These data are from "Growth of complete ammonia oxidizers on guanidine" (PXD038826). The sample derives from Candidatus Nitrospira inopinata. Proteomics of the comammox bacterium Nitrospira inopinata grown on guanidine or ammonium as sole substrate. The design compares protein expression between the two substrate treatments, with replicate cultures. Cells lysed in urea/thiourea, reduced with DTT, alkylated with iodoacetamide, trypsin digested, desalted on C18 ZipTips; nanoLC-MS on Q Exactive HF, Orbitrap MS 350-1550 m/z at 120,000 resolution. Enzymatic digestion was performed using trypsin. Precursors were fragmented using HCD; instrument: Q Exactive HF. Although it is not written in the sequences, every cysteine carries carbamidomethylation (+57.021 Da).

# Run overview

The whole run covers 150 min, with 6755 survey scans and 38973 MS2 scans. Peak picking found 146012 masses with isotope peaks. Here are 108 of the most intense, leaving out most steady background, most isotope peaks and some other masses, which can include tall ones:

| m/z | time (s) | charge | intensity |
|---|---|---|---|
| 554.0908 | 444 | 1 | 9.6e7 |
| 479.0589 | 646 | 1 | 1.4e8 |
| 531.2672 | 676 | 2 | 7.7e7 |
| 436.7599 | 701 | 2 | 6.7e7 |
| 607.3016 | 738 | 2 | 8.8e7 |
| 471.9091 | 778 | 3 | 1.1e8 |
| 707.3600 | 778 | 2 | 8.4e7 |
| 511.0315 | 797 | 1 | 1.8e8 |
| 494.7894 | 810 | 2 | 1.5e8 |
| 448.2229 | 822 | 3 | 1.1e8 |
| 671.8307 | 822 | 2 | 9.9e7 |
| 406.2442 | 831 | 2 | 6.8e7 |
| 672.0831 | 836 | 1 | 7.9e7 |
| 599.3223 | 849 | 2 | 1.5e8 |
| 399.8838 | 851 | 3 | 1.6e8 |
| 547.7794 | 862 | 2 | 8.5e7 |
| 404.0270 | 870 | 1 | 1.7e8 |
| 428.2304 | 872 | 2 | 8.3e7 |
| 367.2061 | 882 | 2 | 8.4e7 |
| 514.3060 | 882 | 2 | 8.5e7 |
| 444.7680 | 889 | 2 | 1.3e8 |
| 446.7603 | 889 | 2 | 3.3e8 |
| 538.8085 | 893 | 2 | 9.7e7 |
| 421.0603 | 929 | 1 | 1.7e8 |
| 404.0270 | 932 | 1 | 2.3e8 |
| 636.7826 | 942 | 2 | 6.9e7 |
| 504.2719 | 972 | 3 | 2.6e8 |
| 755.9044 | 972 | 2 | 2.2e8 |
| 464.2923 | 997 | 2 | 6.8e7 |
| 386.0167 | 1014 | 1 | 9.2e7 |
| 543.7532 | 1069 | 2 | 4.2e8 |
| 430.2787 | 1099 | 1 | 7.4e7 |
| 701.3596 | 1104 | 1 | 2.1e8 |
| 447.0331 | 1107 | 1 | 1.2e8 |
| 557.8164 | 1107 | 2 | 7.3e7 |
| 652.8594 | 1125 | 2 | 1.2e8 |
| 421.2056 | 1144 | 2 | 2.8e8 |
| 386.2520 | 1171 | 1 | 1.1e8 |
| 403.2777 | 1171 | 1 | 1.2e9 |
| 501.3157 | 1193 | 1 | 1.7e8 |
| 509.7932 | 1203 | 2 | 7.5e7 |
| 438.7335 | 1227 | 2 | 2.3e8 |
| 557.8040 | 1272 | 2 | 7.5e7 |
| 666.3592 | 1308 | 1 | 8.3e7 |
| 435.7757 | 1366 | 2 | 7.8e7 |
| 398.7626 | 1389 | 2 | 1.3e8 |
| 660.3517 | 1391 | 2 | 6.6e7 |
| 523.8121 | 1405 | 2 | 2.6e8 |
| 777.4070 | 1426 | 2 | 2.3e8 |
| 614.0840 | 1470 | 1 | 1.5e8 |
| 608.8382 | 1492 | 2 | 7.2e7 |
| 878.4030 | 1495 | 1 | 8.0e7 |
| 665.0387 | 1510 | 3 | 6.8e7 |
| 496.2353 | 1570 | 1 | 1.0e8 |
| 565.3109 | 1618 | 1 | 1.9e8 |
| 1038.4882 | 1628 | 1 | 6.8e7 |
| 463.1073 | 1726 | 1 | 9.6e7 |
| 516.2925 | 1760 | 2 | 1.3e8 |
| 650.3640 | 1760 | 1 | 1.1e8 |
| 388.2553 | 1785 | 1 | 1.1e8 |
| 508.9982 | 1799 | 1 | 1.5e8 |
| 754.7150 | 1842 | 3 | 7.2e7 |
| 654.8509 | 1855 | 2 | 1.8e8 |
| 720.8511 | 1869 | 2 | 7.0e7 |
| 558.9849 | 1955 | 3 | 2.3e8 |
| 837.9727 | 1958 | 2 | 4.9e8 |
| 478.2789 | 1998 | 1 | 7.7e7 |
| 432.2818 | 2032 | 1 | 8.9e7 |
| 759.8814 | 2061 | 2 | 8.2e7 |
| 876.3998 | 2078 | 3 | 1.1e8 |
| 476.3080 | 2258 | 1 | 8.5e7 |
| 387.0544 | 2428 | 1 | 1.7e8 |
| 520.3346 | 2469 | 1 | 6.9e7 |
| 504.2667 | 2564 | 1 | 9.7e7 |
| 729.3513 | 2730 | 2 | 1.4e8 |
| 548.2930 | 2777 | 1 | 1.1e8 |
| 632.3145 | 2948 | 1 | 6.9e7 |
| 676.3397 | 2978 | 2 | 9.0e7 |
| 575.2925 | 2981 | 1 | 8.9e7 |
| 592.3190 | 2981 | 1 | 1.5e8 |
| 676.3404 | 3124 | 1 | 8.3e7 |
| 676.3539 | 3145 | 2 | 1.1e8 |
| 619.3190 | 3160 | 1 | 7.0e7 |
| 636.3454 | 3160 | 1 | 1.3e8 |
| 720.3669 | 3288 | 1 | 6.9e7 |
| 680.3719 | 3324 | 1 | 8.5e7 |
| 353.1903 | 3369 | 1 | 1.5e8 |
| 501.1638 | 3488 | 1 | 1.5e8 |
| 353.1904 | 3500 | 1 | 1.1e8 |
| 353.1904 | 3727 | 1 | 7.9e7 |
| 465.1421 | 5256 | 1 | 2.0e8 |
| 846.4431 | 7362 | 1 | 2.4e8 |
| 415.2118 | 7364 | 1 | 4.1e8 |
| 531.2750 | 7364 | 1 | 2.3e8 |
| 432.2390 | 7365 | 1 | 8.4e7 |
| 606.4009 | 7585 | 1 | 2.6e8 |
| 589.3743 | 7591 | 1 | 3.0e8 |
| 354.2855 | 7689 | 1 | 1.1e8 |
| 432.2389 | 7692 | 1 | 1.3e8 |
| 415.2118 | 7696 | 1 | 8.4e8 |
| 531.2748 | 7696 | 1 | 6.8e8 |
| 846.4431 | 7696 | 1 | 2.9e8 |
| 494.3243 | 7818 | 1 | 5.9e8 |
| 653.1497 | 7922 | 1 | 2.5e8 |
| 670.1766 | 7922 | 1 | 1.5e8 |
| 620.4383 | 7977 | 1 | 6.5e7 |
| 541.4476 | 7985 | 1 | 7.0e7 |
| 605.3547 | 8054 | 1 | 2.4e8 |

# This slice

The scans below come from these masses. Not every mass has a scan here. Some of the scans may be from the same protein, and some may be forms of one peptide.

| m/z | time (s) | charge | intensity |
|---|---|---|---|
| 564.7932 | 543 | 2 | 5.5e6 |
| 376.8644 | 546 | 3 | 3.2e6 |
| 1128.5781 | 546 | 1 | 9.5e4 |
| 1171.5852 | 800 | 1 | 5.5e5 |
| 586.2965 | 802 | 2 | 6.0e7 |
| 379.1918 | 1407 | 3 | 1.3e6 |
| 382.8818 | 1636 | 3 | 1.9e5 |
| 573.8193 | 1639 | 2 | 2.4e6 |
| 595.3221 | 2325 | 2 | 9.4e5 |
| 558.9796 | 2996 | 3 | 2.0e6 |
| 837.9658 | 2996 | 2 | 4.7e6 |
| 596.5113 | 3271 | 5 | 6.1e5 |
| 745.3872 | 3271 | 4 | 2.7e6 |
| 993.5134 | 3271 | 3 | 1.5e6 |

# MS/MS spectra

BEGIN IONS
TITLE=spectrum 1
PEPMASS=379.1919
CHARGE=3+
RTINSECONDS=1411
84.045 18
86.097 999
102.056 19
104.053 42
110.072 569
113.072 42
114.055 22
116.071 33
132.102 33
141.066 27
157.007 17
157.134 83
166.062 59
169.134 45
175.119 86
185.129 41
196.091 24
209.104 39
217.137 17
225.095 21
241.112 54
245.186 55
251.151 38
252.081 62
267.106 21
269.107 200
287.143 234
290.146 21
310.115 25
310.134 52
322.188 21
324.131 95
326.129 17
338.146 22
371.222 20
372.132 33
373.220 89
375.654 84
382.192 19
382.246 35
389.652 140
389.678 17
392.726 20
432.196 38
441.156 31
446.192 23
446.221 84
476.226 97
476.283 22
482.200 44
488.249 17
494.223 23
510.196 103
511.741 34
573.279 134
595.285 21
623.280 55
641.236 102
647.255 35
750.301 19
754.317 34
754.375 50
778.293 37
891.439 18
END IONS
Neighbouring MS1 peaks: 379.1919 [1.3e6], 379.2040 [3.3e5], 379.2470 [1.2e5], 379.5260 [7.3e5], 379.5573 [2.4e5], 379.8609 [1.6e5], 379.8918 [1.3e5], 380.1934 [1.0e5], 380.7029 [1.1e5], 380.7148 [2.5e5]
Annotation:
- y1 +L, 132.102
- y2 +L, 245.186
- y3 +H, 382.246
- y7, 754.375
- y8 +H, 891.439
- y8++, 446.221
- y9++ +M, 511.741
- b3 +LMH, 382.192
- b7, 754.317
- b8++ +H, 446.192
- a2, 217.137
- AH internal, 209.104
- MH-CO internal, 241.112
- HL internal, 251.151
- MH internal, 269.107
- HGD internal, 310.115
- AHL internal, 322.188
- MHG internal, 326.129
- EAH internal, 338.146
- MHGD internal, 441.156
- Imm-E-H2O, 84.045
- Imm-L/I, 86.097
- Imm-E, 102.056
- Imm-M, 104.053
- Imm-H, 110.072
Possible sequences:
* LMHGDEAHLL, probability 0.80
Protein: YokE-like PH domain-containing protein (NITINOP_1903, A0A0S4KWS4, Candidatus Nitrospira), if the peptide is right

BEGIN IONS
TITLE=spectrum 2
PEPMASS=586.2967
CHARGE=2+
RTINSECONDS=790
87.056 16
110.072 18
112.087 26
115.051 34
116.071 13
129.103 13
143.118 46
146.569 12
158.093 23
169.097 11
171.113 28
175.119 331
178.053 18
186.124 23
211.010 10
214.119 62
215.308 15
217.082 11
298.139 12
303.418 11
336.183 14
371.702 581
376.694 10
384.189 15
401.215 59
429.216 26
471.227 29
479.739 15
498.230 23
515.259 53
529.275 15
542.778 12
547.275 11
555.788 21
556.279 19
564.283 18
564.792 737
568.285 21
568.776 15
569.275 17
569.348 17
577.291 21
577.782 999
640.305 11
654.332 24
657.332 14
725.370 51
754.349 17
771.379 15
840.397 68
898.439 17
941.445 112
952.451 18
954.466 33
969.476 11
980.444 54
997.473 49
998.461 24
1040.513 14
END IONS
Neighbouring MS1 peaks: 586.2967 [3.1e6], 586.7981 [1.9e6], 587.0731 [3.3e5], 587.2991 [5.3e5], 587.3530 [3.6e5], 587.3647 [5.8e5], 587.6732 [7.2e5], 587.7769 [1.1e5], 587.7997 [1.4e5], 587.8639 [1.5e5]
Annotation:
- y1 +R, 175.119
- y3 +PE, 401.215
- y4 +N, 515.259
- y5++ +R, 336.183
- y6++ +A, 371.702
- y7++ +D, 429.216
- y8++ +T, 479.739
- y9++ +V, 529.275
- b1 +(carb)-A, 115.051
- b2 +V, 214.119
- b6, 657.332
- b7 +N, 771.379
- b9 +PE, 997.473
- y1-NH3, 158.093
- y3-NH3, 384.189
- y4-NH3, 498.230
- y5-NH3, 654.332
- y6-NH3, 725.370
- y7-NH3, 840.397
- y8-NH3, 941.445
- y8-NH3++, 471.227
- y9-NH3, 1040.513
- b6-NH3, 640.305
- b7-NH3, 754.349
- b9-NH3, 980.444
- a1, 87.056
- a2, 186.124
- a9, 969.476
- p-H2O++, 577.291
- p-NH3++, 577.782
- TD internal, 217.082
- Imm-R-NH3, 112.087
Possible sequences:
* (carb)-AVTDARNPER, probability 0.90
Protein: YokE-like PH domain-containing protein (NITINOP_1903, A0A0S4KWS4, Candidatus Nitrospira)

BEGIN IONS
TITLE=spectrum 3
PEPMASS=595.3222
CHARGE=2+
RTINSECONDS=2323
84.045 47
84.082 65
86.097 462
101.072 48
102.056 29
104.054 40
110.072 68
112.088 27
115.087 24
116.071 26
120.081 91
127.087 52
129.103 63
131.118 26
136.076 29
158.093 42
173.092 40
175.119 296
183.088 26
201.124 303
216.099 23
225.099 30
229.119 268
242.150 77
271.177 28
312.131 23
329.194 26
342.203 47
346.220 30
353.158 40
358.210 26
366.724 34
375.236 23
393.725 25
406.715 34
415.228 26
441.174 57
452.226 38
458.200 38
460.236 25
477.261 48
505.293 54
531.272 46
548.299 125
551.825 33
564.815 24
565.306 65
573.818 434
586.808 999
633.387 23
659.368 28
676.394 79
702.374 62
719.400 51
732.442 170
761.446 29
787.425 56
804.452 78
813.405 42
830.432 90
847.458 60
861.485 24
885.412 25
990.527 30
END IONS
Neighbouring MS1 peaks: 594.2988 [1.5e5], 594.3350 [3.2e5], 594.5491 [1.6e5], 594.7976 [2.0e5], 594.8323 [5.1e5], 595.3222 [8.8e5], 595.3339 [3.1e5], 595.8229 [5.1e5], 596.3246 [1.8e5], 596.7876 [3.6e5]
Annotation:
- y1 +R, 175.119
- y3 +SL, 375.236
- y6 +PFL, 732.442
- y6++, 366.724
- y7 +E, 861.485
- y8 +E, 990.527
- b3 +(carb)-REE, 458.200
- y1-NH3, 158.093
- y2-NH3, 271.177
- y3-NH3, 358.210
- b2-NH3, 312.131
- b3-NH3, 441.174
- b7-NH3, 885.412
- p-NH3++, 586.808
- LS internal, 201.124
- Imm-E-H2O, 84.045
- Imm-L/I, 86.097
- Imm-E, 102.056
- Imm-R-NH3, 112.088
- Imm-F, 120.081
Possible sequences:
* (carb)-REEPFLSLR, probability 0.85
Protein: YokE-like PH domain-containing protein (NITINOP_1903, A0A0S4KWS4, Candidatus Nitrospira)

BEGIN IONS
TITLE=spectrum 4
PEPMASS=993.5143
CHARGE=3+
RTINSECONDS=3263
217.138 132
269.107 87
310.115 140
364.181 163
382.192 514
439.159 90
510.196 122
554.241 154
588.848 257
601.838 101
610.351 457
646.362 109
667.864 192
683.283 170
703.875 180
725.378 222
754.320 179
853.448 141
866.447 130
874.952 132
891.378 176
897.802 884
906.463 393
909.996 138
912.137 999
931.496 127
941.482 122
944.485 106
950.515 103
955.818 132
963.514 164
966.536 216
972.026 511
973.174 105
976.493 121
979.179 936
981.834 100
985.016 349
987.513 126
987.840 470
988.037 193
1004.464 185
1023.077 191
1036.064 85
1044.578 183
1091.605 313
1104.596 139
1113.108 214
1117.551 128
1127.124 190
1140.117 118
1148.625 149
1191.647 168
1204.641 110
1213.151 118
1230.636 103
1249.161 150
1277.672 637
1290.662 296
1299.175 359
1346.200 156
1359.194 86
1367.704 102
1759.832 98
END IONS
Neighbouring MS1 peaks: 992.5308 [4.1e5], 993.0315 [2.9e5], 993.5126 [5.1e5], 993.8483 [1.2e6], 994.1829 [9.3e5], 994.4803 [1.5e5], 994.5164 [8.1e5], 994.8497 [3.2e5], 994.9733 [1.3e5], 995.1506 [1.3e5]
Annotation:
- y10++, 610.351
- y11++ +D, 667.864
- y12++ +D, 725.378
- y15++ +ALD, 874.952
- y16++ +L, 931.496
- y17++ +L, 988.037
- y18++ +L, 1044.578
- y19++ +H, 1113.108
- y20++ +A, 1148.625
- y21++ +E, 1213.151
- y23++ +GD, 1299.175
- y23+++, 866.447
- y24++ +H, 1367.704
- y24+++, 912.137
- y25+++ +M, 955.818
- b3 +LMH, 382.192
- b5 +GD, 554.241
- b6 +E, 683.283
- b7 +A, 754.320
- b8 +H, 891.378
- b9 +L, 1004.464
- b10 +L, 1117.551
- b11 +L, 1230.636
- b16, 1759.832
- y10-NH3++, 601.838
- y18-NH3++, 1036.064
- y19-NH3++, 1104.596
- y20-NH3++, 1140.117
- y21-NH3++, 1204.641
- y23-NH3++, 1290.662
- y24-NH3++, 1359.194
- b3-H2O, 364.181
- a2, 217.138
- p-H2O+++, 987.513
- p-NH3+++, 987.840
- MH internal, 269.107
- HGD internal, 310.115
- HGDE internal, 439.159
Possible sequences:
* LMHGDEAHLLLALDDDERK(carb)SVLAFAR, probability 0.35
Protein: YokE-like PH domain-containing protein (NITINOP_1903, A0A0S4KWS4, Candidatus Nitrospira), if the peptide is right

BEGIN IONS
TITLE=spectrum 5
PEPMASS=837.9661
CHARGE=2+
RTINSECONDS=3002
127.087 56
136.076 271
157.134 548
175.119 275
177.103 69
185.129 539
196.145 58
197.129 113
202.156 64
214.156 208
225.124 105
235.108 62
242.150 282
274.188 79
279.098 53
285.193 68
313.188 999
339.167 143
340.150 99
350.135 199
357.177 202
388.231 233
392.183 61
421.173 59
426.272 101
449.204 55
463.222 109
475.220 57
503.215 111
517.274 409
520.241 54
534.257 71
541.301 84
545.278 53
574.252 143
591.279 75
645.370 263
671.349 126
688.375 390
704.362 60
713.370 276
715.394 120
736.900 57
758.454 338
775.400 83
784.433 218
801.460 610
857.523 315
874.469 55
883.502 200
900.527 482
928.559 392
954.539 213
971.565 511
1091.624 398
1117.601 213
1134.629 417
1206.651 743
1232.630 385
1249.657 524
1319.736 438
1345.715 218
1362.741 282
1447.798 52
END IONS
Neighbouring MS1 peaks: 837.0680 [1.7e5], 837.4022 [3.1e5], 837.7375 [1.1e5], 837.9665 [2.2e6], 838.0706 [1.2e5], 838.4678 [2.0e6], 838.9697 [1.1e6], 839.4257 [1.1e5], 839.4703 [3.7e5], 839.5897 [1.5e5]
Annotation:
- y1 +R, 175.119
- y2 +V, 274.188
- y3 +N, 388.231
- y4 +E, 517.274
- y5 +K(carb), 688.375
- y6 +L, 801.460
- y7 +V, 900.527
- y8 +A, 971.565
- y9 +Y, 1134.629
- y10 +D, 1249.657
- y11 +I, 1362.741
- b2 +AL, 185.129
- b3 +Q, 313.188
- b4 +I, 426.272
- b5 +D, 541.301
- b6 +Y, 704.362
- b7 +A, 775.400
- b8 +V, 874.469
- y5-NH3, 671.349
- y6-NH3, 784.433
- y7-NH3, 883.502
- y8-NH3, 954.539
- y9-NH3, 1117.601
- y10-NH3, 1232.630
- y11-NH3, 1345.715
- y12-H2O++, 736.900
- a2, 157.134
- a3, 285.193
- LQ-CO internal, 214.156
- YA internal, 235.108
- LQ internal, 242.150
- DY internal, 279.098
- DYA internal, 350.135
- QID internal, 357.177
- IDY internal, 392.183
- DYAV internal, 449.204
- IDYA internal, 463.222
- QIDY internal, 520.241
- Imm-Y, 136.076
Possible sequences:
* ALQIDYAVLK(carb)ENVR, probability 0.90
Protein: YokE-like PH domain-containing protein (NITINOP_1903, A0A0S4KWS4, Candidatus Nitrospira)

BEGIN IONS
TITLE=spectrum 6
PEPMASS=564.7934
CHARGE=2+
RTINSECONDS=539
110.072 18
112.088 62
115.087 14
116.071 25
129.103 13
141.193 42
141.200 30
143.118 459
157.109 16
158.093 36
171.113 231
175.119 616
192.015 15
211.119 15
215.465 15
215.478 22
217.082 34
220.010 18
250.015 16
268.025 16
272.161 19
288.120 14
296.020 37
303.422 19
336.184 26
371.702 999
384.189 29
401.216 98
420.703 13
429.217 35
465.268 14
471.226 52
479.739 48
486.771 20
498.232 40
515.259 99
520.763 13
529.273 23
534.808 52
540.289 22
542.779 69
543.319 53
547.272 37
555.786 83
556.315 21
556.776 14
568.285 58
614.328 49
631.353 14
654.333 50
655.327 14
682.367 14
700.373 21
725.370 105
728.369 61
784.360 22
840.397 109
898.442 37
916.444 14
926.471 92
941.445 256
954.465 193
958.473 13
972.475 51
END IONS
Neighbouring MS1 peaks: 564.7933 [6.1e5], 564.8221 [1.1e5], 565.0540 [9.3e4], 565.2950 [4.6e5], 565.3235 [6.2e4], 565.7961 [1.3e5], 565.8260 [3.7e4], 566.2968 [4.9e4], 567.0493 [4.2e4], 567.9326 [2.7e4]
Relative to scan 2, the neutral mass is about 43.01 Da lighter. The peaks in common include that scan's y1, y3, y4, y5++, y6++, y7++, y8++ and y9++. Moved by the same mass: that scan's b2 to 171.113, b6 to 614.328, b7 to 728.369, b9 to 954.465.
Annotation:
- y1 +R, 175.119
- y3 +PE, 401.216
- y4 +N, 515.259
- y5++ +R, 336.184
- y6++ +A, 371.702
- y7++ +D, 429.217
- y8 +T, 958.473
- y8++, 479.739
- y9++ +V, 529.273
- b2 +AV, 171.113
- b3 +T, 272.161
- b6 +DAR, 614.328
- b7 +N, 728.369
- b9 +PE, 954.465
- y1-H2O, 157.109
- y1-NH3, 158.093
- y3-NH3, 384.189
- y4-NH3, 498.232
- y5-NH3, 654.333
- y6-NH3, 725.370
- y7-NH3, 840.397
- y7-NH3++, 420.703
- y8-NH3, 941.445
- y8-NH3++, 471.226
- y9-NH3++, 520.763
- a2, 143.118
- a7, 700.373
- a9, 926.471
- p-H2O++, 555.786
- TD internal, 217.082
- TDA internal, 288.120
- Imm-R-NH3, 112.088
Possible sequences:
* AVTDARNPER, probability 0.99
Protein: YokE-like PH domain-containing protein (NITINOP_1903, A0A0S4KWS4, Candidatus Nitrospira)

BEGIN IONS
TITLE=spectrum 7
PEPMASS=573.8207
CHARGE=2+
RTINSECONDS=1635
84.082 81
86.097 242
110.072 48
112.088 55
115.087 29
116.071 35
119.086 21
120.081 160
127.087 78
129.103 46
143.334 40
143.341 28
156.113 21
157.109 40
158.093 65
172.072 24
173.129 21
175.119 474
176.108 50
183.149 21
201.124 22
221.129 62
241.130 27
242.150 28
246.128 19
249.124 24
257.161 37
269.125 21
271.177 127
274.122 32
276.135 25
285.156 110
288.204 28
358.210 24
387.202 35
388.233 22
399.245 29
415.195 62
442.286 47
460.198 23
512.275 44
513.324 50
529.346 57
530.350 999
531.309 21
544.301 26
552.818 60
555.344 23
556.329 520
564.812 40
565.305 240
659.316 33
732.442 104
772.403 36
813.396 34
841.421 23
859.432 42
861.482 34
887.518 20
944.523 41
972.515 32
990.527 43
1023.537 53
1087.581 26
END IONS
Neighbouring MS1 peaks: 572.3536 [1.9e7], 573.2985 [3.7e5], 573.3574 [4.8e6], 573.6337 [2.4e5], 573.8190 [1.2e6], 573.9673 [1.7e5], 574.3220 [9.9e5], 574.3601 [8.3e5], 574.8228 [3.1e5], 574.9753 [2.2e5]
Relative to scan 3, the neutral mass is about 43.00 Da lighter. Recurring here: that scan's y1, y6, y7 and y8. Shifted by that mass: scan 3's b3 to 415.195.
Annotation:
- y1 +R, 175.119
- y2 +L, 288.204
- y6, 732.442
- y7 +E, 861.482
- y8 +E, 990.527
- b3 +REE, 415.195
- b5 +PF, 659.316
- b6 +L, 772.403
- b7 +S, 859.432
- b8 +L, 972.515
- y1-H2O, 157.109
- y1-NH3, 158.093
- y2-NH3, 271.177
- y3-NH3, 358.210
- b2-NH3, 269.125
- b7-H2O, 841.421
- a3, 387.202
- a8, 944.523
- p-H2O++, 564.812
- p-NH3++, 565.305
- Imm-L/I, 86.097
- Imm-R-NH3, 112.088
- Imm-F, 120.081
Possible sequences:
* REEPFLSLR, probability 0.99
Protein: YokE-like PH domain-containing protein (NITINOP_1903, A0A0S4KWS4, Candidatus Nitrospira)

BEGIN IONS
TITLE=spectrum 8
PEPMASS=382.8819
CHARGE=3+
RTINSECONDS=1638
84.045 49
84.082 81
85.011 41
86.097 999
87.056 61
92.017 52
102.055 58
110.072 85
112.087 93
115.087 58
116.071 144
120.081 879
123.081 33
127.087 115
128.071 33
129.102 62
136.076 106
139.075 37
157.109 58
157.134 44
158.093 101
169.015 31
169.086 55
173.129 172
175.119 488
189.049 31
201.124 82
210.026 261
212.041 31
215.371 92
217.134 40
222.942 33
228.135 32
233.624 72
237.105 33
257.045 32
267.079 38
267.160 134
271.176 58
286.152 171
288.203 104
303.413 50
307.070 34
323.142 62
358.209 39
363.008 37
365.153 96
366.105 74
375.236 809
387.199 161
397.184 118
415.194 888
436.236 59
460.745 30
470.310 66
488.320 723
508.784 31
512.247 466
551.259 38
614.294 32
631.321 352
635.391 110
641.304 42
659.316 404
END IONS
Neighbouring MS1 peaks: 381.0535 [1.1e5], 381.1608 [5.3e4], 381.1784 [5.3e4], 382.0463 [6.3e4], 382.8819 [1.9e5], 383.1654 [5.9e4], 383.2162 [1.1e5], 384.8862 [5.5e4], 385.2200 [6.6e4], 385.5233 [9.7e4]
Same neutral mass as scan 7, at another charge and at about the same time. The peaks in common include scan 7's b3, b5, y1 and y2.
Annotation:
- y1 +R, 175.119
- y2 +L, 288.203
- y3 +S, 375.236
- y4 +L, 488.320
- y5 +F, 635.391
- b2 +RE, 286.152
- b3 +E, 415.194
- b4 +P, 512.247
- b5 +F, 659.316
- y1-H2O, 157.109
- y1-NH3, 158.093
- y2-NH3, 271.176
- y3-NH3, 358.209
- y4-H2O, 470.310
- b3-H2O, 397.184
- b5-H2O, 641.304
- a3, 387.199
- a5, 631.321
- LS-CO internal, 173.129
- LS internal, 201.124
- Imm-E-H2O, 84.045
- Imm-L/I, 86.097
- Imm-E, 102.055
- Imm-R-NH3, 112.087
- Imm-F, 120.081
Possible sequences:
* REEPFLSLR, probability 0.99
Protein: YokE-like PH domain-containing protein (NITINOP_1903, A0A0S4KWS4, Candidatus Nitrospira)

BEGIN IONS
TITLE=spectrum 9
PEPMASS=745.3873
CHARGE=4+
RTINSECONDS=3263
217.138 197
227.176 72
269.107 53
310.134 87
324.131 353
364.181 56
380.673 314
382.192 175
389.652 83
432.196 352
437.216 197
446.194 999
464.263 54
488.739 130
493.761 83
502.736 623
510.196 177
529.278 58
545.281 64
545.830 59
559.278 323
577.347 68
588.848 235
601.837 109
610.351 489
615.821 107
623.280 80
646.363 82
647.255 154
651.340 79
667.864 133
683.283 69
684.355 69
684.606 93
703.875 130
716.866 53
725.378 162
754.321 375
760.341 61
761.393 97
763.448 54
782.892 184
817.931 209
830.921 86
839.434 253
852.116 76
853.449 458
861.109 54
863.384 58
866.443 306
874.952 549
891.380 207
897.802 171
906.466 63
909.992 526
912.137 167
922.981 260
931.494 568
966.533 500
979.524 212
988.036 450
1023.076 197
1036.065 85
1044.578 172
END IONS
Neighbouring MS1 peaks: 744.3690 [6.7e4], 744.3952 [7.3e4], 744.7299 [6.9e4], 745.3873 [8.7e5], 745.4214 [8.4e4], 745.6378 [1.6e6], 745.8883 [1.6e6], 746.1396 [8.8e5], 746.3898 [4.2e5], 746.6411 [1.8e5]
Annotation:
- y4, 464.263
- y5 +L, 577.347
- y7 +SV, 763.448
- y9++ +RK(carb), 545.830
- y10++ +E, 610.351
- y11++ +D, 667.864
- y12++ +D, 725.378
- y13++ +D, 782.892
- y14++ +L, 839.434
- y15++ +A, 874.952
- y16++ +L, 931.494
- y17++ +L, 988.036
- y18++ +L, 1044.578
- y23+++, 866.443
- y24+++ +H, 912.137
- y24++++, 684.355
- b3 +LMH, 382.192
- b6 +GDE, 683.283
- b7 +A, 754.321
- b8 +H, 891.380
- b8++, 446.194
- b9++ +L, 502.736
- b10++ +L, 559.278
- b11++ +L, 615.821
- b12++ +A, 651.340
- y10-NH3++, 601.837
- y12-NH3++, 716.866
- y14-NH3++, 830.921
- y16-NH3++, 922.981
- y17-NH3++, 979.524
- y18-NH3++, 1036.065
- b3-H2O, 364.181
- a2, 217.138
- a8, 863.384
- LL internal, 227.176
- MH internal, 269.107
- y24++++ iso1, 684.606
Possible sequences:
* LMHGDEAHLLLALDDDERK(carb)SVLAFAR, probability 0.90
Protein: YokE-like PH domain-containing protein (NITINOP_1903, A0A0S4KWS4, Candidatus Nitrospira)

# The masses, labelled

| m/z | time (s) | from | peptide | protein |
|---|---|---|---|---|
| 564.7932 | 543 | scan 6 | AVTDARNPER | YokE-like PH domain-containing protein (A0A0S4KWS4) |
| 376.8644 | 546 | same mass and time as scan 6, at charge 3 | AVTDARNPER | YokE-like PH domain-containing protein (A0A0S4KWS4) |
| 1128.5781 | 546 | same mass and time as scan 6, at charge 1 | AVTDARNPER | YokE-like PH domain-containing protein (A0A0S4KWS4) |
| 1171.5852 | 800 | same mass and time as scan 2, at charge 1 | (carb)-AVTDARNPER | YokE-like PH domain-containing protein (A0A0S4KWS4) |
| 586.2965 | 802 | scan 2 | (carb)-AVTDARNPER | YokE-like PH domain-containing protein (A0A0S4KWS4) |
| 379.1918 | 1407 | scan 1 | LMHGDEAHLL (uncertain) | YokE-like PH domain-containing protein (A0A0S4KWS4), if the peptide is right |
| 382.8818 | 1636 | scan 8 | REEPFLSLR | YokE-like PH domain-containing protein (A0A0S4KWS4) |
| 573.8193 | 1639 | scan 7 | REEPFLSLR | YokE-like PH domain-containing protein (A0A0S4KWS4) |
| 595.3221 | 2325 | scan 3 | (carb)-REEPFLSLR | YokE-like PH domain-containing protein (A0A0S4KWS4) |
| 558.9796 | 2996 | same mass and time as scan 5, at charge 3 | ALQIDYAVLK(carb)ENVR | YokE-like PH domain-containing protein (A0A0S4KWS4) |
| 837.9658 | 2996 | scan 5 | ALQIDYAVLK(carb)ENVR | YokE-like PH domain-containing protein (A0A0S4KWS4) |
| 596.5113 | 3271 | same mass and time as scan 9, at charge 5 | LMHGDEAHLLLALDDDERK(carb)SVLAFAR | YokE-like PH domain-containing protein (A0A0S4KWS4) |
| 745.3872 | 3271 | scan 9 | LMHGDEAHLLLALDDDERK(carb)SVLAFAR | YokE-like PH domain-containing protein (A0A0S4KWS4) |
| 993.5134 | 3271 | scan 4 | LMHGDEAHLLLALDDDERK(carb)SVLAFAR (only a guess) | YokE-like PH domain-containing protein (A0A0S4KWS4), if the peptide is right |

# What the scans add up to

- Scans 2, 3, 5, 6, 7, 8 and 9: 4 peptides of YokE-like PH domain-containing protein (NITINOP_1903, A0A0S4KWS4, Candidatus Nitrospira). These scans cover residues 28-41 and 116-160 of its 160 residues. Scans 1 and 4 may belong here too.